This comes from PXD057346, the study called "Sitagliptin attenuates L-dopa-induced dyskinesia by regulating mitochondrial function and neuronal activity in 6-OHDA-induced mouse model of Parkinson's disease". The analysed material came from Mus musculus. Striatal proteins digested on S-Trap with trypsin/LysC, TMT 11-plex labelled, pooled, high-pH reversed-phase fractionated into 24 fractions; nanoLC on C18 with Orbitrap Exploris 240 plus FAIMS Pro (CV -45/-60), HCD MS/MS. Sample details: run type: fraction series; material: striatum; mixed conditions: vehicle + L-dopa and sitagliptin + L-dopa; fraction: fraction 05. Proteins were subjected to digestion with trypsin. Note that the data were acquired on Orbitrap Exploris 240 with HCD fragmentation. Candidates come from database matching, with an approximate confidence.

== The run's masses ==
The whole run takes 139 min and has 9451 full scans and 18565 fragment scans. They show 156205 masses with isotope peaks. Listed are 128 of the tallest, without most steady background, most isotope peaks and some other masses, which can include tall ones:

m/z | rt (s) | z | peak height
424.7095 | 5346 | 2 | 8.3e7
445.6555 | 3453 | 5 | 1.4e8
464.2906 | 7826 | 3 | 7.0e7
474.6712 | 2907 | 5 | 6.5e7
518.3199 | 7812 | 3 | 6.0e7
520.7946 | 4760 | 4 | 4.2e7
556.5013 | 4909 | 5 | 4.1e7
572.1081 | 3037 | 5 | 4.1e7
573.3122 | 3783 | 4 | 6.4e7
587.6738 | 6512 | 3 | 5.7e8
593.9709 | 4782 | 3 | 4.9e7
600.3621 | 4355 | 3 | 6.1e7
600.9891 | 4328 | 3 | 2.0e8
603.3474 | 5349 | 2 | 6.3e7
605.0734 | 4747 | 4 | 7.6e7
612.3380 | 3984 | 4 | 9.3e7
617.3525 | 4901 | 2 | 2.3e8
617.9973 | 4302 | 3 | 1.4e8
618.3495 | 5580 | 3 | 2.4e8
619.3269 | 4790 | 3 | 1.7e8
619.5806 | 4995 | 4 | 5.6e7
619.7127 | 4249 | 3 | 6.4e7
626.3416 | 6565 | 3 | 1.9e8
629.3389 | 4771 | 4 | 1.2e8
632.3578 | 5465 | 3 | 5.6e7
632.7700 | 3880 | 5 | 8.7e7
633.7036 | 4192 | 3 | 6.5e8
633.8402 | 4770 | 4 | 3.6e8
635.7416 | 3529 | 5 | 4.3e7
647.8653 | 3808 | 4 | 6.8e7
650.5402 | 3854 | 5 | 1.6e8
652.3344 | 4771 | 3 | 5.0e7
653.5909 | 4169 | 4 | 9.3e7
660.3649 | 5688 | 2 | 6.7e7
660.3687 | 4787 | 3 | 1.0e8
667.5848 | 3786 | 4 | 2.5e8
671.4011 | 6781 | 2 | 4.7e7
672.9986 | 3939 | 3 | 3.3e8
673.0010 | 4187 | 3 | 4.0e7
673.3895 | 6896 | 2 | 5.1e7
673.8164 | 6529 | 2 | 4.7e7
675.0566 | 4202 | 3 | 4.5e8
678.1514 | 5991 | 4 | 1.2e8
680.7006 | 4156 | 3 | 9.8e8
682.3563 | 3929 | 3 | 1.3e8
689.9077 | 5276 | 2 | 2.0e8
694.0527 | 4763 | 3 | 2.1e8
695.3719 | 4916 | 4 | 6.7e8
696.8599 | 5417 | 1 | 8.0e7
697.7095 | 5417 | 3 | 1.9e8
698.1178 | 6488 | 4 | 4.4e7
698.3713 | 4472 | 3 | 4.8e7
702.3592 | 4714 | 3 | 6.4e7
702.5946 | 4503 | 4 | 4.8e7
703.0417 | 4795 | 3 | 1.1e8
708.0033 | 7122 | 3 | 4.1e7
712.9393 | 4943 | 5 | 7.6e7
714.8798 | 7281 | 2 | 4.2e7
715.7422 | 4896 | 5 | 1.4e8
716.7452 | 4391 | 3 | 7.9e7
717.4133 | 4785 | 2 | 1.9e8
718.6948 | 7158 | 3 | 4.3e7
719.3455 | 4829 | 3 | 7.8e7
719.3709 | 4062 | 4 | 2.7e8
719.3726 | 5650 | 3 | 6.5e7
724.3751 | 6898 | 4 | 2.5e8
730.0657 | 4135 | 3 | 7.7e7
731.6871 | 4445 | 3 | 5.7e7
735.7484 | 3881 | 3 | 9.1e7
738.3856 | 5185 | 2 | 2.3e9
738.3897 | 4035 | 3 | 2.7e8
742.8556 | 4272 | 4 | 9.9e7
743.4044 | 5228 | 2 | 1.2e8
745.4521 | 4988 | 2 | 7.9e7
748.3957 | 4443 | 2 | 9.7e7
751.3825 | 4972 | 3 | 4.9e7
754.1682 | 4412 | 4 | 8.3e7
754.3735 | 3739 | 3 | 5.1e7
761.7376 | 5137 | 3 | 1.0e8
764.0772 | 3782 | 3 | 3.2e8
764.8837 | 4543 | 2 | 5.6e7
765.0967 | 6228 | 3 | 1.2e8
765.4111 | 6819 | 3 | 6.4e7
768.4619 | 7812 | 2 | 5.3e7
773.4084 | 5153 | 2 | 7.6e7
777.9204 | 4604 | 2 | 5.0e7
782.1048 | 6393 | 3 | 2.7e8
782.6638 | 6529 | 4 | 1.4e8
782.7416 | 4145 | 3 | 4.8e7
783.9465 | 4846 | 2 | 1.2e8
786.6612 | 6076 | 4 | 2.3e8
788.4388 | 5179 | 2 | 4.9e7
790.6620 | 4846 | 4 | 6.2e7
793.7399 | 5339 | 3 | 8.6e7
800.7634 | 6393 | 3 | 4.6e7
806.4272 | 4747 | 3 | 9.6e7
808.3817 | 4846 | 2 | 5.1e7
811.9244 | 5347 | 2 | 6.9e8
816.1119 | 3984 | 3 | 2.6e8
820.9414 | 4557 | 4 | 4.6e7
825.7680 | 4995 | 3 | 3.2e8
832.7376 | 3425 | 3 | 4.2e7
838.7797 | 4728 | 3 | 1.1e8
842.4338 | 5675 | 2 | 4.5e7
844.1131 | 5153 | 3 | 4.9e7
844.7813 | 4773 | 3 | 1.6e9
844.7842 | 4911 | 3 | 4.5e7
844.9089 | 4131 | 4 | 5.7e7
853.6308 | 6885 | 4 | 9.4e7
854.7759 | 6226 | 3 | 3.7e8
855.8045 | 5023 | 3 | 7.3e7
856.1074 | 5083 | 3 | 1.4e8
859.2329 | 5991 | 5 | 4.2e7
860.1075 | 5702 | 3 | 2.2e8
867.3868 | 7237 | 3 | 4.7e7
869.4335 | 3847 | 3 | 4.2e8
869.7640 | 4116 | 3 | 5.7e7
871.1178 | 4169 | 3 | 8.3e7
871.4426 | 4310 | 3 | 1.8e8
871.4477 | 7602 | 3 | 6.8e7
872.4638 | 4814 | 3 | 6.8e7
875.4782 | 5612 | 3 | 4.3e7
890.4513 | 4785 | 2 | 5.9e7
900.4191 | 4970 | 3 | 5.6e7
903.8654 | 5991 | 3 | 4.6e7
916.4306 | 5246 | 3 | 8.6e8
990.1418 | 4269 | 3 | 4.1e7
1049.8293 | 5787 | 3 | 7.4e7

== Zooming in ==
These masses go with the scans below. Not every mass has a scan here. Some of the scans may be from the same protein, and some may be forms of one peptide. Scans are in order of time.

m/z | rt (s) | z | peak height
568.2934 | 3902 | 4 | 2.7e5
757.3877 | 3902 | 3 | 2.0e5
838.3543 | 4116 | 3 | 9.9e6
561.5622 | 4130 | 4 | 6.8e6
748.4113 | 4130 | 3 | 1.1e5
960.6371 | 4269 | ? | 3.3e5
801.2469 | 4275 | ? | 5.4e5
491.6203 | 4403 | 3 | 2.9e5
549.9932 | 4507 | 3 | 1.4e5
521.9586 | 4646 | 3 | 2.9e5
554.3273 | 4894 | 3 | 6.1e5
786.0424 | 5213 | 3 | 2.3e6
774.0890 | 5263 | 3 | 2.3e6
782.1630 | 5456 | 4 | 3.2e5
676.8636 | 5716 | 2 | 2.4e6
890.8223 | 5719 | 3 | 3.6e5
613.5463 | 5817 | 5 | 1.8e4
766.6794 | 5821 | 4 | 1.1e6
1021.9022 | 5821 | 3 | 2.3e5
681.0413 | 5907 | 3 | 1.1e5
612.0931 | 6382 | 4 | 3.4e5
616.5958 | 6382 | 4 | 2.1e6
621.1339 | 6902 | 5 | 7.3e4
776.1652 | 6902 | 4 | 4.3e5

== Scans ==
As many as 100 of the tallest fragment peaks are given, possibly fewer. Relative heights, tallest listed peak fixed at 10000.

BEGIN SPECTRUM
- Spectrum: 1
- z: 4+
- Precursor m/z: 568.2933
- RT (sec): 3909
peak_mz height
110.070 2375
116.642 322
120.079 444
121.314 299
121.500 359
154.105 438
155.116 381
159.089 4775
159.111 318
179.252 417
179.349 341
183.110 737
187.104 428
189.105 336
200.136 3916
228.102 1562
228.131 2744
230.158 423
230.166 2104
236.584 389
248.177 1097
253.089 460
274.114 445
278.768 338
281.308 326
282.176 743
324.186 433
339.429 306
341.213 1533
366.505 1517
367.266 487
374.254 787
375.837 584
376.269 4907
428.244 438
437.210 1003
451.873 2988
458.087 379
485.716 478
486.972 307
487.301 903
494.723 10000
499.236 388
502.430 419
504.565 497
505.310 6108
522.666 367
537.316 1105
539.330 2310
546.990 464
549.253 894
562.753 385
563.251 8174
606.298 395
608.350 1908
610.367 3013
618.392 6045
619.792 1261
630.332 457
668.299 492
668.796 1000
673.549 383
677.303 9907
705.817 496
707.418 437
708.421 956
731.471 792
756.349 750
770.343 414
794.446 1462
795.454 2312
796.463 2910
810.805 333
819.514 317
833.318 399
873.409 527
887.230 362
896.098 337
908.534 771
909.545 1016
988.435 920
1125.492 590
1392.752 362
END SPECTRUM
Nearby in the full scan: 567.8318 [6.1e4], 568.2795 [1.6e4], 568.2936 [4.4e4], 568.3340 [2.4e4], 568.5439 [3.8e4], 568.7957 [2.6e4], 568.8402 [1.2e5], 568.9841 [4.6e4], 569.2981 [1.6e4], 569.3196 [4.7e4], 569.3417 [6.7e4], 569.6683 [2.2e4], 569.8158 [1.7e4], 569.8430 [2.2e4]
Best match: (tmt)-ERDQDDHIDWLLEK(tmt)
Certainty: secure
Alternatives: none
From: Vacuolar protein sorting-associated protein 41 homolog (Vps41, Q5KU39)
Ion assignments:
m/z 494.72: b6++
m/z 677.30: b9++
m/z 563.25: b7++
m/z 505.31: y2+
m/z 618.39: y3+
m/z 376.27: y1+
m/z 159.09: imm(W)
m/z 451.87: b9+++
m/z 110.07: imm(H)
m/z 230.17: intact tag
m/z 619.79: b8++
m/z 437.21: b5++
m/z 668.80: b9-NH3++
m/z 988.44: b6+
m/z 487.30: y2-H2O+
m/z 731.47: y4+
m/z 1125.49: b7+
m/z 375.84: b7+++
m/z 873.41: b5+
m/z 668.30: b9-H2O++
m/z 485.72: b6-H2O++
m/z 253.09: int. DH
m/z 630.33: b3+
m/z 428.24: y8+++
m/z 770.34: b10++

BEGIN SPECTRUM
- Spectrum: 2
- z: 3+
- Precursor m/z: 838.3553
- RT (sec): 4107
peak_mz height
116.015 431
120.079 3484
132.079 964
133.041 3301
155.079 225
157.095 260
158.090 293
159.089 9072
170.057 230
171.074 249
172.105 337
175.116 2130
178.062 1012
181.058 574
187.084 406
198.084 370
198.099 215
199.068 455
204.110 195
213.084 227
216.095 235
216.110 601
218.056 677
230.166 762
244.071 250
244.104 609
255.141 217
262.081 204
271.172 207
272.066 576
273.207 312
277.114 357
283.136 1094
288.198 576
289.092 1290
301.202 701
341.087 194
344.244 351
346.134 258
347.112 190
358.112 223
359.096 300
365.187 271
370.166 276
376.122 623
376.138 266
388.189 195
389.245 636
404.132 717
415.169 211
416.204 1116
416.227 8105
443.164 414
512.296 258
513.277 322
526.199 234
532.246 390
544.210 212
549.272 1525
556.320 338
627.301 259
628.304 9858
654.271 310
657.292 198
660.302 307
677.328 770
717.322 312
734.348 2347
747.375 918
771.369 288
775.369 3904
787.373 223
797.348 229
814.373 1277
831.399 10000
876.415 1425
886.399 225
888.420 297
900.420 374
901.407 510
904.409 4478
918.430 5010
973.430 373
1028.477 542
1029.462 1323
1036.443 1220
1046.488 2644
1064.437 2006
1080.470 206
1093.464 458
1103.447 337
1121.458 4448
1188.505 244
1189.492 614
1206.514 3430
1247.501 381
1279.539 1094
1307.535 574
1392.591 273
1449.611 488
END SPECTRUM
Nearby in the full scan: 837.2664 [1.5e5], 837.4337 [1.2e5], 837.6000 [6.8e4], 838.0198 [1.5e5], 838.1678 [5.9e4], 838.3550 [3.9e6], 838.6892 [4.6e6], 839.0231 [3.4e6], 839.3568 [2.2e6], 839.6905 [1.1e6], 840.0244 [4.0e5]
Best match: (tmt)-ADPDFEC(cam)GWC(cam)QSPGQC(cam)TLR
Certainty: secure
Alternatives: none
From: Plexin-A4 (Plxna4, Q80UG2)
Ion assignments:
m/z 831.40: y7+
m/z 628.30: b4+
m/z 159.09: imm(W)
m/z 416.23: b2+
m/z 918.43: y8+
m/z 904.41: b6+
m/z 1121.46: b8+
m/z 775.37: b5+
m/z 120.08: imm(F)
m/z 1206.51: y10+
m/z 133.04: imm(C(cam))
m/z 1046.49: y9+
m/z 734.35: y6+
m/z 175.12: y1+
m/z 1064.44: b7+
m/z 549.27: y4+
m/z 876.42: a6+
m/z 1029.46: y9-NH3+
m/z 289.09: int. C(cam)Q
m/z 814.37: y7-NH3+
m/z 1036.44: a7+
m/z 416.20: y7++
m/z 283.14: int. PGQ
m/z 1279.54: a9+
m/z 747.38: a5+
m/z 677.33: y5+
m/z 230.17: intact tag
m/z 404.13: int. C(cam)GW
m/z 301.20: b1+
m/z 218.06: int. C(cam)G
m/z 389.25: y3+
m/z 376.12: int. C(cam)QS
m/z 1189.49: y10-NH3+
m/z 244.10: int. GW
m/z 216.11: int. GW-CO
m/z 288.20: y2+
m/z 1307.54: b9+
m/z 1028.48: y9-H2O+
m/z 901.41: y8-NH3+
m/z 1449.61: y12+
m/z 1093.46: a8+
m/z 443.16: int. PGQC(cam)
m/z 532.25: y4-NH3+
m/z 900.42: y8-H2O+
m/z 198.08: int. QS-H2O
m/z 277.11: int. FE
m/z 1103.45: b8-H2O+
m/z 513.28: b3+
m/z 717.32: y6-NH3+
m/z 273.21: a1+
m/z 660.30: y5-NH3+
m/z 158.09: y1-NH3+
m/z 370.17: int. QSPG
m/z 1392.59: y11+
m/z 244.07: int. C(cam)T-H2O
m/z 1188.51: y10-H2O+
m/z 216.10: int. QS
m/z 213.08: int. DP
m/z 155.08: int. PG
m/z 886.40: b6-H2O+
m/z 358.11: int. C(cam)QS-H2O
m/z 544.21: int. PGQC(cam)T
m/z 271.17: y2-NH3+
m/z 262.08: int. C(cam)T
m/z 657.29: int. PGQC(cam)TL
m/z 347.11: int. WC(cam)

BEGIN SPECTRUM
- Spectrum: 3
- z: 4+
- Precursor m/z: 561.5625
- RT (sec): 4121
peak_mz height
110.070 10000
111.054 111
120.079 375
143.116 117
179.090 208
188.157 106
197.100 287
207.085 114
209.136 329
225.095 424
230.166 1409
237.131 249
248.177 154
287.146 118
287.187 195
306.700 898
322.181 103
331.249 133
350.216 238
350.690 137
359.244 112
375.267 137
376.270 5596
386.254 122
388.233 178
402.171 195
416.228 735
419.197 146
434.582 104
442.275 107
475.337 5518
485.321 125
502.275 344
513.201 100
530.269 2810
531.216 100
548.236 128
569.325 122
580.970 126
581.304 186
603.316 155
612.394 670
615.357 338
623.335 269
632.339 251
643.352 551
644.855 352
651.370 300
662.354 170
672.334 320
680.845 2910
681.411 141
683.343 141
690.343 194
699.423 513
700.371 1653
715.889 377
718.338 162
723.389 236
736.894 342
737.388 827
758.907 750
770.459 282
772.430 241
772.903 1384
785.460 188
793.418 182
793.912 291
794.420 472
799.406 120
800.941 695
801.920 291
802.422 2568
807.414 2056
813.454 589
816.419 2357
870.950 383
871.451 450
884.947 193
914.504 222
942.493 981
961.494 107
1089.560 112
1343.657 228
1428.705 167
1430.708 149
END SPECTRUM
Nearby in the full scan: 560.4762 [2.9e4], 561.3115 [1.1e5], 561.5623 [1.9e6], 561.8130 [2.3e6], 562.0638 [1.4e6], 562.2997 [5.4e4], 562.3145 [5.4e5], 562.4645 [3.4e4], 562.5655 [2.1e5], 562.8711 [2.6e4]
Best match: (tmt)-GENLGLEFRDIASHVK(tmt)
Certainty: secure
Alternatives: none
From: Plexin-A4 (Plxna4, Q80UG2)
Ion assignments:
m/z 110.07: imm(H)
m/z 376.27: y1+
m/z 475.34: y2+
m/z 680.85: b10++
m/z 530.27: b3+
m/z 816.42: b13++
m/z 807.41: b13-H2O++
m/z 700.37: b5+
m/z 230.17: intact tag
m/z 772.90: b12++
m/z 942.49: b7+
m/z 306.70: y3++
m/z 737.39: b11++
m/z 416.23: b2+
m/z 800.94: y12++
m/z 612.39: y3+
m/z 813.45: b6+
m/z 643.35: b4+
m/z 699.42: y4+
m/z 225.10: int. SH
m/z 715.89: y10++
m/z 120.08: imm(F)
m/z 502.28: a3+
m/z 615.36: a4+
m/z 209.14: int. HV-CO
m/z 672.33: b10-NH3++
m/z 651.37: y9++
m/z 197.10: int. SH-CO
m/z 770.46: y5+
m/z 623.34: b9++
m/z 237.13: int. HV
m/z 772.43: y11++
m/z 350.22: y4++
m/z 1343.66: b10-NH3+
m/z 914.50: y14++
m/z 287.19: b1+
m/z 884.95: b14++
m/z 785.46: a6+
m/z 388.23: a2+
m/z 419.20: int. FRD
m/z 683.34: b5-NH3+
m/z 681.41: y4-H2O+
m/z 548.24: int. EFRD
m/z 569.33: y8-NH3++
m/z 207.09: int. SH-H2O
m/z 1089.56: b8+
m/z 359.24: y1-NH3+
m/z 442.28: y6++
m/z 434.58: y9+++

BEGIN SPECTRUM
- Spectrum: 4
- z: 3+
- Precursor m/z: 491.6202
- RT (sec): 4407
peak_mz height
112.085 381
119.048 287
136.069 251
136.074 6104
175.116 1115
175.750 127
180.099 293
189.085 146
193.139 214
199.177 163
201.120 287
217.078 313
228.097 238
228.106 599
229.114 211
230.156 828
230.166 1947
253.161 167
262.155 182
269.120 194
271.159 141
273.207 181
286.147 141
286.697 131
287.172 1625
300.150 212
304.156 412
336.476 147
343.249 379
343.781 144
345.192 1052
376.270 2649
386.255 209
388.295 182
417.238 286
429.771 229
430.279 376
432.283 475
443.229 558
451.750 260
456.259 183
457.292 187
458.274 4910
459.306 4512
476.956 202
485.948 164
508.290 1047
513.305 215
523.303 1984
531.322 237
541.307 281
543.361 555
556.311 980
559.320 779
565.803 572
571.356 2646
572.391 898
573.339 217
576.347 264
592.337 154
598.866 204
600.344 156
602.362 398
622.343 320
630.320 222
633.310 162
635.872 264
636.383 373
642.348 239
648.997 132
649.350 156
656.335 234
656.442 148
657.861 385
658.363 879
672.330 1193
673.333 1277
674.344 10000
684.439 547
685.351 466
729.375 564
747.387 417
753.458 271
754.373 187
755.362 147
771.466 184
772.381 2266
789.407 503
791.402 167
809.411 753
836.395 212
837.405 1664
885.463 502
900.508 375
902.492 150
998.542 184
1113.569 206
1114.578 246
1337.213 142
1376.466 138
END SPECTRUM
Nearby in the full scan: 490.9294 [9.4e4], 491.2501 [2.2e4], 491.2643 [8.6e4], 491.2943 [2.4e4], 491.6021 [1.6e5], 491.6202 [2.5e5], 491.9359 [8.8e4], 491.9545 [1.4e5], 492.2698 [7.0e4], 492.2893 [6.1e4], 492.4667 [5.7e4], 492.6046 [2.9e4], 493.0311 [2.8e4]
Best match: (tmt)-LDLISELRER
Certainty: secure
Alternatives: none
From: WASH complex subunit 4 (Washc4, Q3UMB9)
Ion assignments:
m/z 458.27: b2+
m/z 571.36: b3+
m/z 772.38: y6-NH3+
m/z 230.17: intact tag
m/z 287.17: y4++
m/z 175.12: y1+
m/z 508.29: y8++
m/z 556.31: y4-NH3+
m/z 565.80: y9++
m/z 443.23: y3-NH3+
m/z 543.36: a3+
m/z 684.44: b4+
m/z 789.41: y6+
m/z 885.46: y7-NH3+
m/z 685.35: y5-NH3+
m/z 304.16: y2+
m/z 112.09: imm(R-NH3)
m/z 343.25: b1+
m/z 430.28: a2+
m/z 900.51: b6+
m/z 753.46: b5-H2O+
m/z 576.35: b8-H2O++
m/z 451.75: y7++
m/z 1114.58: y9-NH3+ isotope
m/z 573.34: y4+
m/z 1113.57: y9-NH3+
m/z 771.47: b5+
m/z 998.54: y8-NH3+
m/z 902.49: y7+
m/z 656.44: a4+
m/z 286.15: y2-H2O+

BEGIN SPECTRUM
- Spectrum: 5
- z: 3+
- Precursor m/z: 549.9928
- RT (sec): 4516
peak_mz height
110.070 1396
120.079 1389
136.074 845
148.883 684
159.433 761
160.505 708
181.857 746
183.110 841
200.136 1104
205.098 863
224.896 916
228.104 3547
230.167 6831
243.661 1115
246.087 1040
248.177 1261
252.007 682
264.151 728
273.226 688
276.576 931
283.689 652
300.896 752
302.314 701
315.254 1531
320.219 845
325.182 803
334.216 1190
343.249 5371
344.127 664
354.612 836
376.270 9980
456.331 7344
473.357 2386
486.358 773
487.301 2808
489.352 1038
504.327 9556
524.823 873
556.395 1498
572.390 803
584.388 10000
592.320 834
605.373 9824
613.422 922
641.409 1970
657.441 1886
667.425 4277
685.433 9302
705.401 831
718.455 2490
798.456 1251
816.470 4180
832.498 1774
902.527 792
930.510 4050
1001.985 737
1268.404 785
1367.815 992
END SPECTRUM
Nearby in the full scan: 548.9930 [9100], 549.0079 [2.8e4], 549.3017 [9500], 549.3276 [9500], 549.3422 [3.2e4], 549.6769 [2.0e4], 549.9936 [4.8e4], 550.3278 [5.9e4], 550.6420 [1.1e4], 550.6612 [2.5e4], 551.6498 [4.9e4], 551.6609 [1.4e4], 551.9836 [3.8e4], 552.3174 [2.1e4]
Best match: (tmt)-LLQTMNLTQK(tmt)
Certainty: secure
Alternatives: none
From: WASH complex subunit 4 (Washc4, Q3UMB9)
Ion assignments:
m/z 584.39: b3+
m/z 376.27: y1+
m/z 605.37: y3+
m/z 504.33: y2+
m/z 685.43: b4+
m/z 456.33: b2+
m/z 230.17: intact tag
m/z 343.25: b1+
m/z 667.43: b4-H2O+
m/z 816.47: b5+
m/z 930.51: b6+
m/z 487.30: y2-NH3+
m/z 718.46: y4+
m/z 657.44: a4+
m/z 832.50: y5+
m/z 315.25: a1+
m/z 556.40: a3+
m/z 798.46: b5-H2O+
m/z 246.09: int. MN

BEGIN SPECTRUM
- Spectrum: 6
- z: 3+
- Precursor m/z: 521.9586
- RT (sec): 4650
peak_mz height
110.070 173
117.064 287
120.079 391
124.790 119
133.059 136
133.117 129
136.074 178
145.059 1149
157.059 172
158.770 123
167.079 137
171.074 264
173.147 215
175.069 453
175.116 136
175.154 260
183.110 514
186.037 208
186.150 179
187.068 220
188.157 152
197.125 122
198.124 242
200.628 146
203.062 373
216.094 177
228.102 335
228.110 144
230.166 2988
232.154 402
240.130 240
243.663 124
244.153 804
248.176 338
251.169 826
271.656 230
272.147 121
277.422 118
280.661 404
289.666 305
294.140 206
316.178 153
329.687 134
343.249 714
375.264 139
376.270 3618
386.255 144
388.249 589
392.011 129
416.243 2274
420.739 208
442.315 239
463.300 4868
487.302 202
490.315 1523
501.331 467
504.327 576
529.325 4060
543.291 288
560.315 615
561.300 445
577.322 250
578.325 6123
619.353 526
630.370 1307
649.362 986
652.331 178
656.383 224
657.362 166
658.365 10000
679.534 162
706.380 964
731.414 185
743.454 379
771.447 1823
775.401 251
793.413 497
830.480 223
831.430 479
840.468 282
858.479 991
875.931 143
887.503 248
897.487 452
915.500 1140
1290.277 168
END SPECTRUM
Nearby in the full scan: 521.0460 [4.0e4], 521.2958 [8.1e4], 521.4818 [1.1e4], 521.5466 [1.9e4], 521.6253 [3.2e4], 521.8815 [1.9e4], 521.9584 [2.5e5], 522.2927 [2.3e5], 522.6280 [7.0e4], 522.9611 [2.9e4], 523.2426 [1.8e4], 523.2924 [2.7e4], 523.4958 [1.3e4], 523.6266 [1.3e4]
Best match: (tmt)-WLELSGAN(deam)SK(tmt)
Certainty: secure
Alternatives: none
From: Plexin-A4 (Plxna4, Q80UG2)
Ion assignments:
m/z 658.37: b3+
m/z 578.33: y3+
m/z 463.30: y2+
m/z 529.33: b2+
m/z 376.27: y1+
m/z 230.17: intact tag
m/z 416.24: b1+
m/z 771.45: b4+
m/z 630.37: a3+
m/z 145.06: int. SG
m/z 915.50: b6+
m/z 858.48: b5+
m/z 649.36: y4+
m/z 706.38: y5+
m/z 560.32: y3-H2O+
m/z 388.25: a1+
m/z 793.41: y6+
m/z 501.33: a2+
m/z 175.07: int. N(deam)S-CO
m/z 897.49: b6-H2O+
m/z 561.30: y3-NH3+
m/z 280.66: y3-H2O++
m/z 232.15: y2++
m/z 743.45: a4+
m/z 203.06: int. N(deam)S
m/z 289.67: y3++
m/z 117.06: int. SG-CO
m/z 840.47: b5-H2O+
m/z 775.40: y6-H2O+
m/z 887.50: a6+
m/z 830.48: a5+
m/z 187.07: int. AN(deam)
m/z 216.09: int. SGA
m/z 316.18: y4-H2O++

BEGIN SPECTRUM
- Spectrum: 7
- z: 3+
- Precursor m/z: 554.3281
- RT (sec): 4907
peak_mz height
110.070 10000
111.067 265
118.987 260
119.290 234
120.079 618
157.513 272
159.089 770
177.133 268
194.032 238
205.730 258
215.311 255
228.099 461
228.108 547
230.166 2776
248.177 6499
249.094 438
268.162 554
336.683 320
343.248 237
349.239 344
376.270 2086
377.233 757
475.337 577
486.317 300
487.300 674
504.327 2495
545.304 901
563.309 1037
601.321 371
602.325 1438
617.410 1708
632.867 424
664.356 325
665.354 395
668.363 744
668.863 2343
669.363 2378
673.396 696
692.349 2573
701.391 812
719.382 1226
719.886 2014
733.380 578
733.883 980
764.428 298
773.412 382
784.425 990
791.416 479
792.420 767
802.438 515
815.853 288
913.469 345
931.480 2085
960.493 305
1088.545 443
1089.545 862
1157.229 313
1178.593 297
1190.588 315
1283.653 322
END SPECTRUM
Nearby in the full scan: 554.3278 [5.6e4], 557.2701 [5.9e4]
Best match: (tmt)-LSN(deam)GVTEILQK(tmt)
Certainty: secure
Alternatives: none
From: Vacuolar protein sorting-associated protein 41 homolog (Vps41, Q5KU39)
Ion assignments:
m/z 230.17: intact tag
m/z 504.33: y2+
m/z 376.27: y1+
m/z 931.48: b7+
m/z 617.41: y3+
m/z 602.33: b4+
m/z 784.43: b6-H2O+
m/z 545.30: b3+
m/z 701.39: b5+
m/z 673.40: a5+
m/z 487.30: y2-NH3+
m/z 802.44: b6+
m/z 913.47: b7-H2O+
m/z 486.32: y2-H2O+
m/z 343.25: b1+

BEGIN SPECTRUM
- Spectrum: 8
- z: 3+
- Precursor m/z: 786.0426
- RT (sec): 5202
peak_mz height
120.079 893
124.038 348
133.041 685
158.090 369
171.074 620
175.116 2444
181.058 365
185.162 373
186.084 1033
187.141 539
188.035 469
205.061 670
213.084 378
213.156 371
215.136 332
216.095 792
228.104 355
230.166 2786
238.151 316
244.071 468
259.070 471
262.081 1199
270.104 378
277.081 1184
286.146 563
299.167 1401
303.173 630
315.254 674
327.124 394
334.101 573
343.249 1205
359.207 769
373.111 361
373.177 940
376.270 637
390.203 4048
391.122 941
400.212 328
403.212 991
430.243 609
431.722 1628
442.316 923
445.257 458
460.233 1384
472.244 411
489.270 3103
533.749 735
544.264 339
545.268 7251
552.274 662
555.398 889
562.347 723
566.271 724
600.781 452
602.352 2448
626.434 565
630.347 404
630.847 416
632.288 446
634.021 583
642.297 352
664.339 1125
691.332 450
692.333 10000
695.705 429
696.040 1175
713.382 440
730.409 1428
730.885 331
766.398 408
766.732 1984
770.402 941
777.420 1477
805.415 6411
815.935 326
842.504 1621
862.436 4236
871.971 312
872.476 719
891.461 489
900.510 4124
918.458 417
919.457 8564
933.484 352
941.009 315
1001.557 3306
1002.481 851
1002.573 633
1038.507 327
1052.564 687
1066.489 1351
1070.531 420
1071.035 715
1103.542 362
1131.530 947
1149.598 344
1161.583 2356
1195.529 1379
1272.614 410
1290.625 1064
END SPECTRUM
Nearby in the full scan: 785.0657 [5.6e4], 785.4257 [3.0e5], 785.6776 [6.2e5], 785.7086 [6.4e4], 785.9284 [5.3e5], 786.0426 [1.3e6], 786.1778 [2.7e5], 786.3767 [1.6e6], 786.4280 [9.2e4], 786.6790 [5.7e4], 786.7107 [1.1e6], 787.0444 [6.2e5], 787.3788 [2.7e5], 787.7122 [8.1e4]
Best match: (tmt)-EADFLGGM(ox)EC(cam)TLGQIVSQR
Certainty: secure
Alternatives: none
From: Copine-4 (Cpne4, Q8BLR2)
Ion assignments:
m/z 692.33: b4+
m/z 919.46: b7+
m/z 545.27: b3+
m/z 805.42: b5+
m/z 862.44: b6+
m/z 900.51: y8+
m/z 390.20: y3+
m/z 1001.56: y9+
m/z 489.27: y4+
m/z 230.17: intact tag
m/z 602.35: y5+
m/z 175.12: y1+
m/z 1161.58: y10+
m/z 777.42: a5+
m/z 730.41: y6+
m/z 299.17: int. LGQ
m/z 1195.53: b9+
m/z 1066.49: b8+
m/z 262.08: int. C(cam)T
m/z 277.08: int. M(ox)E
m/z 664.34: a4+
m/z 1290.63: y11+
m/z 186.08: int. GQ
m/z 1131.53: b9-CH4SO+
m/z 391.12: int. EC(cam)T
m/z 770.40: y7-NH3+
m/z 373.18: y3-NH3+
m/z 120.08: imm(F)
m/z 216.10: int. SQ
m/z 359.21: b1+
m/z 133.04: imm(C(cam))
m/z 205.06: int. GM(ox)
m/z 303.17: y2+
m/z 430.24: b2+
m/z 334.10: int. GM(ox)E
m/z 286.15: y2-NH3+
m/z 187.14: int. TL-CO
m/z 891.46: a7+
m/z 259.07: int. M(ox)E-H2O
m/z 244.07: int. C(cam)T-H2O
m/z 713.38: y6-NH3+
m/z 472.24: y4-NH3+
m/z 1272.61: y11-H2O+
m/z 185.16: int. IV-CO
m/z 213.16: int. IV
m/z 158.09: y1-NH3+
m/z 373.11: int. EC(cam)T-H2O
m/z 215.14: int. TL
m/z 400.21: int. TLGQ

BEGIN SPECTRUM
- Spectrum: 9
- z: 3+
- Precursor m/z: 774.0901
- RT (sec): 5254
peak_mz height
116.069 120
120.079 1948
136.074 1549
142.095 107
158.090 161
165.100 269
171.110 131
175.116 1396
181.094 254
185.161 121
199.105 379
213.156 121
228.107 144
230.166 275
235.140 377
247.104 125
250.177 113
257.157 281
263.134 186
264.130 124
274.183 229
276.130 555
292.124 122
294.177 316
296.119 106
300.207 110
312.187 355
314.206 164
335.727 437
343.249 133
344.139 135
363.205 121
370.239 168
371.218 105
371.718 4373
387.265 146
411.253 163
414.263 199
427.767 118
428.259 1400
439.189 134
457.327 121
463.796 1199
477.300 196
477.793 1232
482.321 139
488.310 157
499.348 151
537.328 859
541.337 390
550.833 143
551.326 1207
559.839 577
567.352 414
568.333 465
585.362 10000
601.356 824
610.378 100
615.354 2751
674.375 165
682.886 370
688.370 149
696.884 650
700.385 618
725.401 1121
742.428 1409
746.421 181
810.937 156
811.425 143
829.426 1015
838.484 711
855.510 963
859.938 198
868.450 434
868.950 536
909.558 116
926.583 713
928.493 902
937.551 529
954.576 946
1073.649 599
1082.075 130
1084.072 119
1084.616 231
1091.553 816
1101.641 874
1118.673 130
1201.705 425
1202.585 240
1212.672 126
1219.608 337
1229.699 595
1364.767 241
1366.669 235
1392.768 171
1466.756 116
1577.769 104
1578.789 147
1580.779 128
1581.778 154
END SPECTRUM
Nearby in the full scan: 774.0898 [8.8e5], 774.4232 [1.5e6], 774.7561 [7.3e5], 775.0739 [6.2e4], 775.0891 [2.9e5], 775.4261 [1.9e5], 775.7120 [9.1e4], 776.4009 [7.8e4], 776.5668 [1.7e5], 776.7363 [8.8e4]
Best match: (tmt)-IRQDLVFQYVEDPTIVR
Certainty: secure
Alternatives: none
From: Plexin-A4 (Plxna4, Q80UG2)
Ion assignments:
m/z 585.36: y5+
m/z 371.72: b4++
m/z 615.35: b8++
m/z 120.08: imm(F)
m/z 136.07: imm(Y)
m/z 742.43: b4+
m/z 428.26: b5++
m/z 175.12: y1+
m/z 477.79: b6++
m/z 551.33: b7++
m/z 725.40: b4-NH3+
m/z 829.43: y7+
m/z 855.51: b5+
m/z 954.58: b6+
m/z 928.49: y8+
m/z 1101.64: b7+
m/z 1091.55: y9+
m/z 926.58: a6+
m/z 838.48: b5-NH3+
m/z 696.88: b9++
m/z 700.39: y6+
m/z 1073.65: a7+
m/z 1229.70: b8+
m/z 276.13: int. FQ
m/z 868.95: b12++ isotope
m/z 937.55: b6-NH3+
m/z 568.33: y5-NH3+
m/z 868.45: b12++
m/z 1201.71: a8+
m/z 567.35: y5-H2O+
m/z 199.11: int. PT
m/z 235.14: int. YV-CO
m/z 312.19: int. PTI
m/z 1219.61: y10+
m/z 294.18: int. PTI-H2O
m/z 257.16: y2-NH3+
m/z 230.17: intact tag
m/z 181.09: int. PT-H2O
m/z 1364.77: a9+
m/z 1202.59: y10-NH3+
m/z 1366.67: y11+
m/z 1084.62: b7-NH3+
m/z 274.18: y2+
m/z 859.94: b12-NH3++
m/z 263.13: int. YV
m/z 746.42: b10++
m/z 1392.77: b9+
m/z 370.24: y3-NH3+
m/z 314.21: b3++
m/z 411.25: int. PTIV
m/z 158.09: y1-NH3+
m/z 488.31: y4+
m/z 810.94: b11++
m/z 499.35: b2+
m/z 688.37: b9-NH3++
m/z 387.27: y3+
m/z 811.43: y7-H2O+
m/z 482.32: b2-NH3+
m/z 344.14: int. VED
m/z 439.19: int. FQY
m/z 343.25: b1+
m/z 171.11: int. PT-CO
m/z 1212.67: b8-NH3+
m/z 264.13: int. QY-CO
m/z 292.12: int. QY
m/z 213.16: int. LV
m/z 185.16: int. LV-CO
m/z 363.21: b4-NH3++
m/z 250.18: b2++
m/z 610.38: b3-NH3+

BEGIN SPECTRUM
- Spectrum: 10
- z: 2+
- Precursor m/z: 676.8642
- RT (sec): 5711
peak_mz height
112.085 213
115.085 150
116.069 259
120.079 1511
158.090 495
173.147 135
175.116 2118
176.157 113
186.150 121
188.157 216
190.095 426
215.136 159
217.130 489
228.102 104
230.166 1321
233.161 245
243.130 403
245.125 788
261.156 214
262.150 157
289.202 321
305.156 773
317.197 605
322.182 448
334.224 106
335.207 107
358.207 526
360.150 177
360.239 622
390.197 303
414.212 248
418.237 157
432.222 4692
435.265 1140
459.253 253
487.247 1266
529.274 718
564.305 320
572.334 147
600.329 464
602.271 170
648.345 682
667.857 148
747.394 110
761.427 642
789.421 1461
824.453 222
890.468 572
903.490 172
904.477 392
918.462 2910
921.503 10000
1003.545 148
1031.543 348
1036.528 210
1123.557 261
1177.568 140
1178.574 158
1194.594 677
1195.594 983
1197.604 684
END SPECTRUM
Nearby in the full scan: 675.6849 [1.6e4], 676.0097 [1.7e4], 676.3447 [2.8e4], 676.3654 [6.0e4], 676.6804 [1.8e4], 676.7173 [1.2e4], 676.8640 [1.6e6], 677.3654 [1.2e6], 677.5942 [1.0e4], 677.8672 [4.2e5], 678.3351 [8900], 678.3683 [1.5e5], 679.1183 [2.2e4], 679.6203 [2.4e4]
Best match: (tmt)-SDPFLEIFR
Certainty: secure
Alternatives: none
From: Copine-4 (Cpne4, Q8BLR2)
Ion assignments:
m/z 921.50: y7+
m/z 432.22: b2+
m/z 918.46: b6+
m/z 175.12: y1+
m/z 120.08: imm(F)
m/z 789.42: b5+
m/z 230.17: intact tag
m/z 487.25: int. PFLE
m/z 435.27: y3+
m/z 245.13: int. PF
m/z 305.16: y2-NH3+
m/z 529.27: b3+
m/z 761.43: a5+
m/z 317.20: b1+
m/z 890.47: a6+
m/z 358.21: int. PFL
m/z 158.09: y1-NH3+
m/z 217.13: int. PF-CO
m/z 600.33: int. PFLEI
m/z 322.18: y2+
m/z 243.13: int. LE
m/z 904.48: y7-NH3+
m/z 1031.54: b7+
m/z 289.20: a1+
m/z 564.31: y4+
m/z 390.20: int. FLE
m/z 414.21: b2-H2O+
m/z 233.16: int. FL-CO
m/z 824.45: y6+
m/z 261.16: int. FL
m/z 112.09: imm(R-NH3)
m/z 1036.53: y8+
m/z 360.15: int. DPF
m/z 903.49: y7-H2O+
m/z 215.14: int. LE-CO
m/z 418.24: y3-NH3+
m/z 667.86: precursor-H2O++
m/z 1003.55: a7+
m/z 747.39: int. PFLEIF

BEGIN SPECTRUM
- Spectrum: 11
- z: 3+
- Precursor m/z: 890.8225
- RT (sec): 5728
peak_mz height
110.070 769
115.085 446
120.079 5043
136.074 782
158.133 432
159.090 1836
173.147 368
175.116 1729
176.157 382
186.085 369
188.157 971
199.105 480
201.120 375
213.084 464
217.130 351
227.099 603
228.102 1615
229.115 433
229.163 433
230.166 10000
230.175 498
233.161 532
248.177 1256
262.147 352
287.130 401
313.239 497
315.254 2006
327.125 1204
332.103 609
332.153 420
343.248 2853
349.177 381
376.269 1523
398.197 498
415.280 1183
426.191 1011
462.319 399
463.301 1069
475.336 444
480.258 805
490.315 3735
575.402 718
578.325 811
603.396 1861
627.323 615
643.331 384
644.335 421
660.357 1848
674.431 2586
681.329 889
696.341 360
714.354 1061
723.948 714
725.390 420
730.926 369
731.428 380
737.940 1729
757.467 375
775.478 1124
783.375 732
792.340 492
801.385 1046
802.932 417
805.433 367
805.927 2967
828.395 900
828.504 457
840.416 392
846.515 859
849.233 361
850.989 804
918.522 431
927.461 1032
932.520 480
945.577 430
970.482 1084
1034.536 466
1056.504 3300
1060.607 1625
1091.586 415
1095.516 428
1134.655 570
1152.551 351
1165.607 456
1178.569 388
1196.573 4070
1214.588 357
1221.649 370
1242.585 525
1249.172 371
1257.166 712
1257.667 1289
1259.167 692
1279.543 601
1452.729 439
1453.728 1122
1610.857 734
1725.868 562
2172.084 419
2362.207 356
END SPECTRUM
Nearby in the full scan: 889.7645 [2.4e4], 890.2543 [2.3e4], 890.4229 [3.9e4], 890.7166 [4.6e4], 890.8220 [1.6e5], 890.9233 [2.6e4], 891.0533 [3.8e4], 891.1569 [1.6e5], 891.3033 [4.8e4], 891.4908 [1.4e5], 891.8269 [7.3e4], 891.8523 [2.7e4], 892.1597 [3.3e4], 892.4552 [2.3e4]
Best match: (tmt)-LFIATAVDGK(tmt)PEYFPTISSR
Certainty: secure
Alternatives: none
From: Plexin-A4 (Plxna4, Q80UG2)
Ion assignments:
m/z 230.17: intact tag
m/z 120.08: imm(F)
m/z 1196.57: y10+
m/z 490.32: b2+
m/z 805.93: y12++
m/z 343.25: b1+
m/z 674.43: b4+
m/z 315.25: a1+
m/z 603.40: b3+
m/z 660.36: y6+
m/z 175.12: y1+
m/z 737.94: b10++
m/z 1060.61: b8+
m/z 415.28: int. GK(tmt)
m/z 775.48: b5+
m/z 970.48: y8+
m/z 846.52: b6+
m/z 850.99: b12++
m/z 136.07: imm(Y)
m/z 1610.86: y12+
m/z 575.40: a3+
m/z 227.10: int. PE
m/z 1725.87: y13+
m/z 199.11: int. PT
m/z 932.52: b13++
m/z 1034.54: y17++
m/z 828.50: b6-H2O+
m/z 945.58: b7+
m/z 332.15: y3-NH3+
m/z 462.32: a2+
m/z 1178.57: y10-H2O+
m/z 643.33: y6-NH3+
m/z 349.18: y3+
m/z 757.47: b5-H2O+
m/z 201.12: int. IS
m/z 262.15: y2+

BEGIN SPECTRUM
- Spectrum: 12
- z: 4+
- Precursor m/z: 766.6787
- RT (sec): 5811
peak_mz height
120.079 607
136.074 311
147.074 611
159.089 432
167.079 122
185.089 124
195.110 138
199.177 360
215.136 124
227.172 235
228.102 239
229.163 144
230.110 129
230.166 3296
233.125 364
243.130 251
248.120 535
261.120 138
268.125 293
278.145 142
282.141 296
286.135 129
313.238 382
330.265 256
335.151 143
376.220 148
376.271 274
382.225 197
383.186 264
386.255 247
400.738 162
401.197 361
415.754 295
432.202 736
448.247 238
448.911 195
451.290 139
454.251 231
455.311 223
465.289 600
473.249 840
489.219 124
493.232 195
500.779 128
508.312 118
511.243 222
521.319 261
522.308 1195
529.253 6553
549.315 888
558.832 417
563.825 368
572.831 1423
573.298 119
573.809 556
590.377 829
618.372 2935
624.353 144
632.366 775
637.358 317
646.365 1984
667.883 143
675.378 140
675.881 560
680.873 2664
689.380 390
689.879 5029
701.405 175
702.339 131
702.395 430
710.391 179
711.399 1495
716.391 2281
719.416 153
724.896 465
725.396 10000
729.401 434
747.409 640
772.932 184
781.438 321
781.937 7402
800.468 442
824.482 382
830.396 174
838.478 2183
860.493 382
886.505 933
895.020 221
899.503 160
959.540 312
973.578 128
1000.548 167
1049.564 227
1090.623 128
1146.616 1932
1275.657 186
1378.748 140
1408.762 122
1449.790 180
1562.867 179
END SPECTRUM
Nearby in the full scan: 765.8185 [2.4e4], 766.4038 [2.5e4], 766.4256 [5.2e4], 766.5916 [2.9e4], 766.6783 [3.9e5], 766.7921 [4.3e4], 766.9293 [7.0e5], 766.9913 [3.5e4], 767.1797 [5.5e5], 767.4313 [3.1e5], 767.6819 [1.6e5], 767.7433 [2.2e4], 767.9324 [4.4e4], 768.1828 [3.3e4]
Best match: (tmt)-GADK(tmt)VNTFSALLLEPYK(tmt)PPSTQ
Certainty: secure
Alternatives: none
From: ATPase GET3 (Get3, O54984)
Ion assignments:
m/z 725.40: b10++
m/z 781.94: b11++
m/z 529.25: y5+
m/z 689.88: b9++
m/z 230.17: intact tag
m/z 618.37: int. PYK(tmt)
m/z 680.87: b9-H2O++
m/z 716.39: b10-H2O++
m/z 838.48: b12++
m/z 646.37: b8++
m/z 1146.62: y8+
m/z 572.83: b7++
m/z 522.31: b6++
m/z 886.51: y6+
m/z 473.25: b3+
m/z 432.20: y4+
m/z 747.41: int. EPYK(tmt)
m/z 147.07: y1+
m/z 120.08: imm(F)
m/z 465.29: b5++
m/z 573.81: y8++
m/z 248.12: y2+
m/z 563.83: b7-H2O++
m/z 233.13: int. PY-CO
m/z 199.18: int. LL-CO
m/z 637.36: b8-H2O++
m/z 959.54: b14++
m/z 136.07: imm(Y)
m/z 282.14: int. PPS
m/z 415.75: b4++
m/z 268.13: int. PST-H2O
m/z 383.19: int. PPST
m/z 521.32: int. YK(tmt)
m/z 243.13: int. LE
m/z 227.17: int. LL
m/z 1049.56: y7+
m/z 455.31: int. K(tmt)P
m/z 511.24: y5-H2O+
m/z 895.02: b13++
m/z 1275.66: y9+
m/z 772.93: b11-H2O++
m/z 1449.79: b10+
m/z 1562.87: b11+
m/z 899.50: int. PYK(tmt)PPS
m/z 335.15: y3+
m/z 1378.75: b9+
m/z 261.12: int. PY
m/z 195.11: int. PP
m/z 230.11: y2-H2O+
m/z 286.14: int. PST
m/z 215.14: int. LE-CO
m/z 185.09: int. PS
m/z 167.08: int. PS-H2O

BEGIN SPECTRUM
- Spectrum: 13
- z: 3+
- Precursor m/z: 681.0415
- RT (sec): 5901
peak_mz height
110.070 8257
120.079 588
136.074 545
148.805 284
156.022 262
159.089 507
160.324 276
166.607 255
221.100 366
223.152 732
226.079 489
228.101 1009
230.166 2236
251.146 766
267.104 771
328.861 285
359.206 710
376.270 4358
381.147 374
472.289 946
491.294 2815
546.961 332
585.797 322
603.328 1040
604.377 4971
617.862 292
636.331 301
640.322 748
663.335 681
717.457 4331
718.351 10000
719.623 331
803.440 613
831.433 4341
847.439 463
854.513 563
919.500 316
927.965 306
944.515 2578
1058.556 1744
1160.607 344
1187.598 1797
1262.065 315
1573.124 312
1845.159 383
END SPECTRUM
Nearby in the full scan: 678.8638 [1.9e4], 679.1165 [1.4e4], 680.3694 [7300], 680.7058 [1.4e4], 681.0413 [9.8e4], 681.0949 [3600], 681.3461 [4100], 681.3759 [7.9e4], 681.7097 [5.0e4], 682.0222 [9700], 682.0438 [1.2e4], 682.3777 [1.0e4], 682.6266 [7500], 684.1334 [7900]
Best match: (tmt)-EIMDILNEHLLDK(tmt)
Certainty: secure
Alternatives: none
From: WASH complex subunit 4 (Washc4, Q3UMB9)
Ion assignments:
m/z 718.35: b4+
m/z 110.07: imm(H)
m/z 604.38: y3+
m/z 376.27: y1+
m/z 831.43: b5+
m/z 717.46: y4+
m/z 491.29: y2+
m/z 944.52: b6+
m/z 230.17: intact tag
m/z 1187.60: b8+
m/z 1058.56: b7+
m/z 603.33: b3+
m/z 472.29: b2+
m/z 267.10: int. EH
m/z 251.15: int. HL
m/z 223.15: int. HL-CO
m/z 359.21: b1+
m/z 803.44: a5+
m/z 854.51: y5+
m/z 381.15: int. NEH

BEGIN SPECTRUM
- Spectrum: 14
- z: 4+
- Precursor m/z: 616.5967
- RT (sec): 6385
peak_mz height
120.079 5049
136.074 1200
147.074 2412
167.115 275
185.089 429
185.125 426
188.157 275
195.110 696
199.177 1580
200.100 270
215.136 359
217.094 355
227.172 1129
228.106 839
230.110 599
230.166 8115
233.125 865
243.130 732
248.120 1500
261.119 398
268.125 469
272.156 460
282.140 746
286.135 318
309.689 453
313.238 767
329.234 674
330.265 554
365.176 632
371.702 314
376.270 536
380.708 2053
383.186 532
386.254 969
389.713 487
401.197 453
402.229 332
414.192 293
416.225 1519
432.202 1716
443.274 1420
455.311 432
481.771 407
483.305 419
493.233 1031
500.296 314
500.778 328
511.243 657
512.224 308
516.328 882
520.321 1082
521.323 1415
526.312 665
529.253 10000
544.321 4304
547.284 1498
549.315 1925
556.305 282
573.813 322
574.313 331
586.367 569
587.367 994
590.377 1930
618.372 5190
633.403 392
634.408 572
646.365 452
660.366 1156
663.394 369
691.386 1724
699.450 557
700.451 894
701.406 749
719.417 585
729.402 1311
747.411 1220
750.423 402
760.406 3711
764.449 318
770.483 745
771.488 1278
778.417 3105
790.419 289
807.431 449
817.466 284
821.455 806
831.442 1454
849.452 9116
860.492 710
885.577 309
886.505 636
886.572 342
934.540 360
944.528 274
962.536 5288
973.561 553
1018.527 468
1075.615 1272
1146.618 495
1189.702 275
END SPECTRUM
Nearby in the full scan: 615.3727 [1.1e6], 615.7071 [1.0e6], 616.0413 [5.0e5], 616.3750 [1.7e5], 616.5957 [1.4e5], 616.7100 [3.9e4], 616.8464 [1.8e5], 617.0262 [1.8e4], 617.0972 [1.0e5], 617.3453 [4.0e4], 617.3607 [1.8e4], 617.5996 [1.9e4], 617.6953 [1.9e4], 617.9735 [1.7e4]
Against scan 12, the neutral mass is about 600.33 Da lighter. The peaks in common include scan 12's y1+, y2+, y4+, y5+, y6+, y8+ and y8++. Moved by the same mass: scan 12's b9+ to 778.42 (b5+ here), b10+ to 849.45 (b6+ here), b11+ to 962.54 (b7+ here).
Best match: (tmt)-VNTFSALLLEPYK(tmt)PPSTQ
Certainty: secure
Alternatives: none
From: ATPase GET3 (Get3, O54984)
Ion assignments:
m/z 529.25: y5+
m/z 849.45: b6+
m/z 230.17: intact tag
m/z 962.54: b7+
m/z 618.37: int. PYK(tmt)
m/z 120.08: imm(F)
m/z 544.32: b3+
m/z 760.41: b5-H2O+
m/z 778.42: b5+
m/z 147.07: y1+
m/z 691.39: b4+
m/z 432.20: y4+
m/z 199.18: int. LL-CO
m/z 248.12: y2+
m/z 831.44: b6-H2O+
m/z 443.27: b2+
m/z 521.32: int. YK(tmt)
m/z 1075.62: b8+
m/z 747.41: int. EPYK(tmt)
m/z 136.07: imm(Y)
m/z 227.17: int. LL
m/z 516.33: a3+
m/z 233.13: int. PY-CO
m/z 821.46: a6+
m/z 282.14: int. PPS
m/z 243.13: int. LE
m/z 195.11: int. PP
m/z 329.23: b1+
m/z 526.31: b3-H2O+
m/z 511.24: y5-H2O+
m/z 886.51: y6+
m/z 230.11: y2-H2O+
m/z 383.19: int. PPST
m/z 1146.62: y8+
m/z 268.13: int. PST-H2O
m/z 272.16: int. SAL
m/z 455.31: int. K(tmt)P
m/z 185.09: int. PS
m/z 185.13: int. AL
m/z 750.42: a5+
m/z 261.12: int. PY
m/z 663.39: a4+
m/z 934.54: a7+
m/z 215.14: int. LE-CO
m/z 574.31: y8++ isotope
m/z 573.81: y8++
m/z 286.14: int. PST
m/z 512.22: y5-NH3+
m/z 414.19: y4-H2O+
m/z 167.12: int. PP-CO
m/z 944.53: b7-H2O+
Likely also present: (tmt)-TALALAIAQELGSK(tmt) (3+), giving y1+ 376.27, y3+ 520.32, b4+ 586.37, y4+ 633.40, b5+ 699.45, b6+ 770.48

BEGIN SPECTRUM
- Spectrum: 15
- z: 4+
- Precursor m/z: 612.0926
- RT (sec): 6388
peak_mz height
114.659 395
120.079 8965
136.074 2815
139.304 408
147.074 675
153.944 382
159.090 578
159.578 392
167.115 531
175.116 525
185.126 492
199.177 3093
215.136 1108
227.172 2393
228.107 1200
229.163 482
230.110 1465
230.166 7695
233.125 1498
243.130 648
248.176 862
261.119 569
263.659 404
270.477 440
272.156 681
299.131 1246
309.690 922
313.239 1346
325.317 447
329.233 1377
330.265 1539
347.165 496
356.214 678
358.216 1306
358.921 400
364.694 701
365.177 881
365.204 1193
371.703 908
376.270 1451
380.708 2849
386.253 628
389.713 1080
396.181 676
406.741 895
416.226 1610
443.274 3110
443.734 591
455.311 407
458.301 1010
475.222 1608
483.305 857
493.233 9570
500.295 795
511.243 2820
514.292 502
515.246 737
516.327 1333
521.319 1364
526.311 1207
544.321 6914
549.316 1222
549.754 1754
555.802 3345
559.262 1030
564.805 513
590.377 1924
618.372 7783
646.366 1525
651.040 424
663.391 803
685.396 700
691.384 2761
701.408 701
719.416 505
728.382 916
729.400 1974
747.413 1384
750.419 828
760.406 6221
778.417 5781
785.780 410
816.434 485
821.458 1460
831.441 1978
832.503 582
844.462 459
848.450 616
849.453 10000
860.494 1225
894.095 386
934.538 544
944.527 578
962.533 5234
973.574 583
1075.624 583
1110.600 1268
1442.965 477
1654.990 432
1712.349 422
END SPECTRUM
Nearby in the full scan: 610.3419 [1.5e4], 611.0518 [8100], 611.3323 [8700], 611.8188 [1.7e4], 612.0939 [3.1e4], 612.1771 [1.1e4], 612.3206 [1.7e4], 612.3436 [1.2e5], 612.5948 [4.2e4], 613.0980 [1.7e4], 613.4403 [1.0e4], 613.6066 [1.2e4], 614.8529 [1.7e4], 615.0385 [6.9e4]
Compared with scan 14, the neutral mass is about 18.02 Da lighter. Shared peaks include scan 14's b2+, b3+, b4+, b5+, b6+, b7+, b8+ and y1+. Shifted by that mass, divided by the ion's charge: that scan's y2+ to 230.11, y5+ to 511.24, y8++ to 564.81.
Best match: (tmt)-VNTFSALLLEPYK(tmt)PPST(-h2o)Q
Certainty: favoured
Alternatives: (tmt)-VNTFSALLLEPYK(tmt)PPS(-h2o)TQ [outside chance]
From: ATPase GET3 (Get3, O54984)
Ion assignments for the first candidate:
m/z 849.45: b6+
m/z 493.23: y5-H2O+
m/z 120.08: imm(F)
m/z 618.37: int. PYK(tmt)
m/z 230.17: intact tag
m/z 544.32: b3+
m/z 760.41: b5-H2O+
m/z 778.42: b5+
m/z 962.53: b7+
m/z 555.80: y8-H2O++
m/z 443.27: b2+
m/z 199.18: int. LL-CO
m/z 511.24: y5+
m/z 136.07: imm(Y)
m/z 691.38: b4+
m/z 227.17: int. LL
m/z 831.44: b6-H2O+
m/z 233.13: int. PY-CO
m/z 230.11: y2+
m/z 821.46: a6+
m/z 747.41: int. EPYK(tmt)
m/z 329.23: b1+
m/z 521.32: int. YK(tmt)
m/z 516.33: a3+
m/z 1110.60: y8-H2O+
m/z 299.13: y3-H2O+
m/z 526.31: b3-H2O+
m/z 215.14: int. LE-CO
m/z 365.18: int. PPST(-h2o)
m/z 750.42: a5+
m/z 663.39: a4+
m/z 272.16: int. SAL
m/z 356.21: int. LLE
m/z 396.18: y4-H2O+
m/z 147.07: y1+
m/z 243.13: int. LE
m/z 1075.62: b8+
m/z 944.53: b7-H2O+
m/z 261.12: int. PY
m/z 934.54: a7+
m/z 564.81: y8++
m/z 185.13: int. AL
m/z 455.31: int. K(tmt)P

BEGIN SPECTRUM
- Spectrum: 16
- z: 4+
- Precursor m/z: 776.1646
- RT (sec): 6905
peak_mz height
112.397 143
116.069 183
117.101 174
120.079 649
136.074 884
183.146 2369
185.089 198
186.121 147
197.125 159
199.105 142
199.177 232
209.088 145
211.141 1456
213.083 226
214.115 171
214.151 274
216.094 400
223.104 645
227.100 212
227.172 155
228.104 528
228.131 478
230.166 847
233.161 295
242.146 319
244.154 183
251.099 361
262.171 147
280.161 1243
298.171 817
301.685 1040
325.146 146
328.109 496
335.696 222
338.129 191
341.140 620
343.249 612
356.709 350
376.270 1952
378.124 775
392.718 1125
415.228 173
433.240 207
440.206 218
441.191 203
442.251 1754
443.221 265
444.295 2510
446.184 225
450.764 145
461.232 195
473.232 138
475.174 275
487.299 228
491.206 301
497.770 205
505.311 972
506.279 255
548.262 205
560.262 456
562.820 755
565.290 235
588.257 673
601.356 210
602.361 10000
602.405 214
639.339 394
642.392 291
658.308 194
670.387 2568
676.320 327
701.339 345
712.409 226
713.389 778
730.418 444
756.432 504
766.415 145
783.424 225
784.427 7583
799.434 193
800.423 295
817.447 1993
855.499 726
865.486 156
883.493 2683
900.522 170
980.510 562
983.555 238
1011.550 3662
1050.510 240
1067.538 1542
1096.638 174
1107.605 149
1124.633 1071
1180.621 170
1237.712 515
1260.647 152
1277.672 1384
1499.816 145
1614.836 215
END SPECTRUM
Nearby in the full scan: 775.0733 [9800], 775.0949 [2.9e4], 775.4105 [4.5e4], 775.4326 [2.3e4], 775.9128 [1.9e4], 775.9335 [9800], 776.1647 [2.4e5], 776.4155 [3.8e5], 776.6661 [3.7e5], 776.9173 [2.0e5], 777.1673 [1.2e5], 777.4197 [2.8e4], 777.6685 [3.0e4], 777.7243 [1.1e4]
Best match: (tmt)-ITPENVQIIFDDPLPISYSQPEK(tmt)
Certainty: secure
Alternatives: none
From: Ankyrin repeat domain-containing protein 17 (Ankrd17, Q99NH0)
Ion assignments:
m/z 602.36: y3+
m/z 784.43: b5+
m/z 1011.55: b7+
m/z 883.49: b6+
m/z 670.39: b4+
m/z 444.30: b2+
m/z 183.15: int. PL-CO
m/z 817.45: y5+
m/z 376.27: y1+
m/z 1067.54: y7+
m/z 211.14: int. PL
m/z 1277.67: y9+
m/z 280.16: int. PIS-H2O
m/z 1124.63: b8+
m/z 301.69: y3++
m/z 505.31: y2+
m/z 136.07: imm(Y)
m/z 230.17: intact tag
m/z 298.17: int. PIS
m/z 713.39: y4-NH3+
m/z 378.12: int. FDD
m/z 855.50: a6+
m/z 120.08: imm(F)
m/z 223.10: int. SY-CO
m/z 341.14: int. PEN
m/z 343.25: b1+
m/z 980.51: y6+
m/z 1237.71: b9+
m/z 756.43: a5+
m/z 328.11: int. DDP
m/z 228.13: int. VQ
m/z 730.42: y4+
m/z 216.09: int. SQ
m/z 639.34: y9++
m/z 251.10: int. SY
m/z 356.71: y4-H2O++
m/z 676.32: int. PISYSQ
m/z 242.15: int. QI
m/z 491.21: int. IFDD
m/z 800.42: y5-NH3+
m/z 642.39: a4+
m/z 475.17: int. FDDP
m/z 214.15: int. QI-CO
m/z 1050.51: y7-NH3+
m/z 983.56: a7+
m/z 199.18: int. II-CO
m/z 487.30: y2-H2O+
m/z 712.41: y4-H2O+
m/z 213.08: int. DP
m/z 440.21: int. PENV
m/z 1614.84: b12+
m/z 227.10: int. PE
m/z 548.26: int. PISYS
m/z 441.19: int. DDPL
m/z 185.09: int. DP-CO
m/z 461.23: int. PISY
m/z 799.43: y5-H2O+
m/z 338.13: int. SYS
m/z 244.15: y2-H2O++
m/z 1096.64: a8+
m/z 214.12: int. NV
m/z 1180.62: y8+
m/z 865.49: b6-H2O+
m/z 227.17: int. II
m/z 1260.65: y9-NH3+
m/z 1107.61: b8-NH3+
m/z 186.12: int. NV-CO
m/z 209.09: int. PE-H2O
m/z 1499.82: b11+
m/z 766.42: b5-H2O+
m/z 199.11: int. TP

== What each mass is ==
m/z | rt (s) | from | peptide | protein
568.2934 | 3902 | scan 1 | (tmt)-ERDQDDHIDWLLEK(tmt) | Vps41
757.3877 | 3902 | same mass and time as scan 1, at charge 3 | (tmt)-ERDQDDHIDWLLEK(tmt) | Vps41
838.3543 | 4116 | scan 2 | (tmt)-ADPDFEC(cam)GWC(cam)QSPGQC(cam)TLR | Plxna4
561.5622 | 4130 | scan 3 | (tmt)-GENLGLEFRDIASHVK(tmt) | Plxna4
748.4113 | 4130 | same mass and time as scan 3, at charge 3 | (tmt)-GENLGLEFRDIASHVK(tmt) | Plxna4
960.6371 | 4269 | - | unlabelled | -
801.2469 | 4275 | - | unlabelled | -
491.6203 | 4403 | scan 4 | (tmt)-LDLISELRER | Washc4
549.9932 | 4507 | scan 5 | (tmt)-LLQTMNLTQK(tmt) | Washc4
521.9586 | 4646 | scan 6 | (tmt)-WLELSGAN(deam)SK(tmt) | Plxna4
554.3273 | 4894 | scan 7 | (tmt)-LSN(deam)GVTEILQK(tmt) | Vps41
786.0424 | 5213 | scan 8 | (tmt)-EADFLGGM(ox)EC(cam)TLGQIVSQR | Cpne4
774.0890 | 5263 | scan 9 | (tmt)-IRQDLVFQYVEDPTIVR | Plxna4
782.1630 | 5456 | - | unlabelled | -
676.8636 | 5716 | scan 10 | (tmt)-SDPFLEIFR | Cpne4
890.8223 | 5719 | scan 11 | (tmt)-LFIATAVDGK(tmt)PEYFPTISSR | Plxna4
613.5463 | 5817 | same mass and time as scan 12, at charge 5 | (tmt)-GADK(tmt)VNTFSALLLEPYK(tmt)PPSTQ | Get3
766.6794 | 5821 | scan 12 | (tmt)-GADK(tmt)VNTFSALLLEPYK(tmt)PPSTQ | Get3
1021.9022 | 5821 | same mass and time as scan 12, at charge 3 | (tmt)-GADK(tmt)VNTFSALLLEPYK(tmt)PPSTQ | Get3
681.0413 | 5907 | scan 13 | (tmt)-EIMDILNEHLLDK(tmt) | Washc4
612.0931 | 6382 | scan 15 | (tmt)-VNTFSALLLEPYK(tmt)PPST(-h2o)Q (site uncertain) | Get3
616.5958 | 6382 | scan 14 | (tmt)-VNTFSALLLEPYK(tmt)PPSTQ | Get3
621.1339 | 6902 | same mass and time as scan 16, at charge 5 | (tmt)-ITPENVQIIFDDPLPISYSQPEK(tmt) | Ankrd17
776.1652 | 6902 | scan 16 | (tmt)-ITPENVQIIFDDPLPISYSQPEK(tmt) | Ankrd17

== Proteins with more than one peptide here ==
- Scans 1 and 7: 2 peptides of Vacuolar protein sorting-associated protein 41 homolog (Vps41, Q5KU39). These scans cover residues 34-44 and 358-371 of its 853 residues.
- Scans 2, 3, 6, 9 and 11: 5 peptides of Plexin-A4 (Plxna4, Q80UG2). These scans cover residues 182-201, 816-834, 844-853, 879-894 and 1027-1043 of its 1893 residues.
- Scans 4, 5 and 13: 3 peptides of WASH complex subunit 4 (Washc4, Q3UMB9). These scans cover residues 587-596, 663-675 and 1102-1111 of its 1173 residues.
- Scans 8 and 10: 2 peptides of Copine-4 (Cpne4, Q8BLR2). These scans cover residues 107-125 and 175-183 of its 557 residues.
- Scans 12, 14 and 15: 2 peptides of ATPase GET3 (Get3, O54984). These scans cover residues 327-348 of its 348 residues.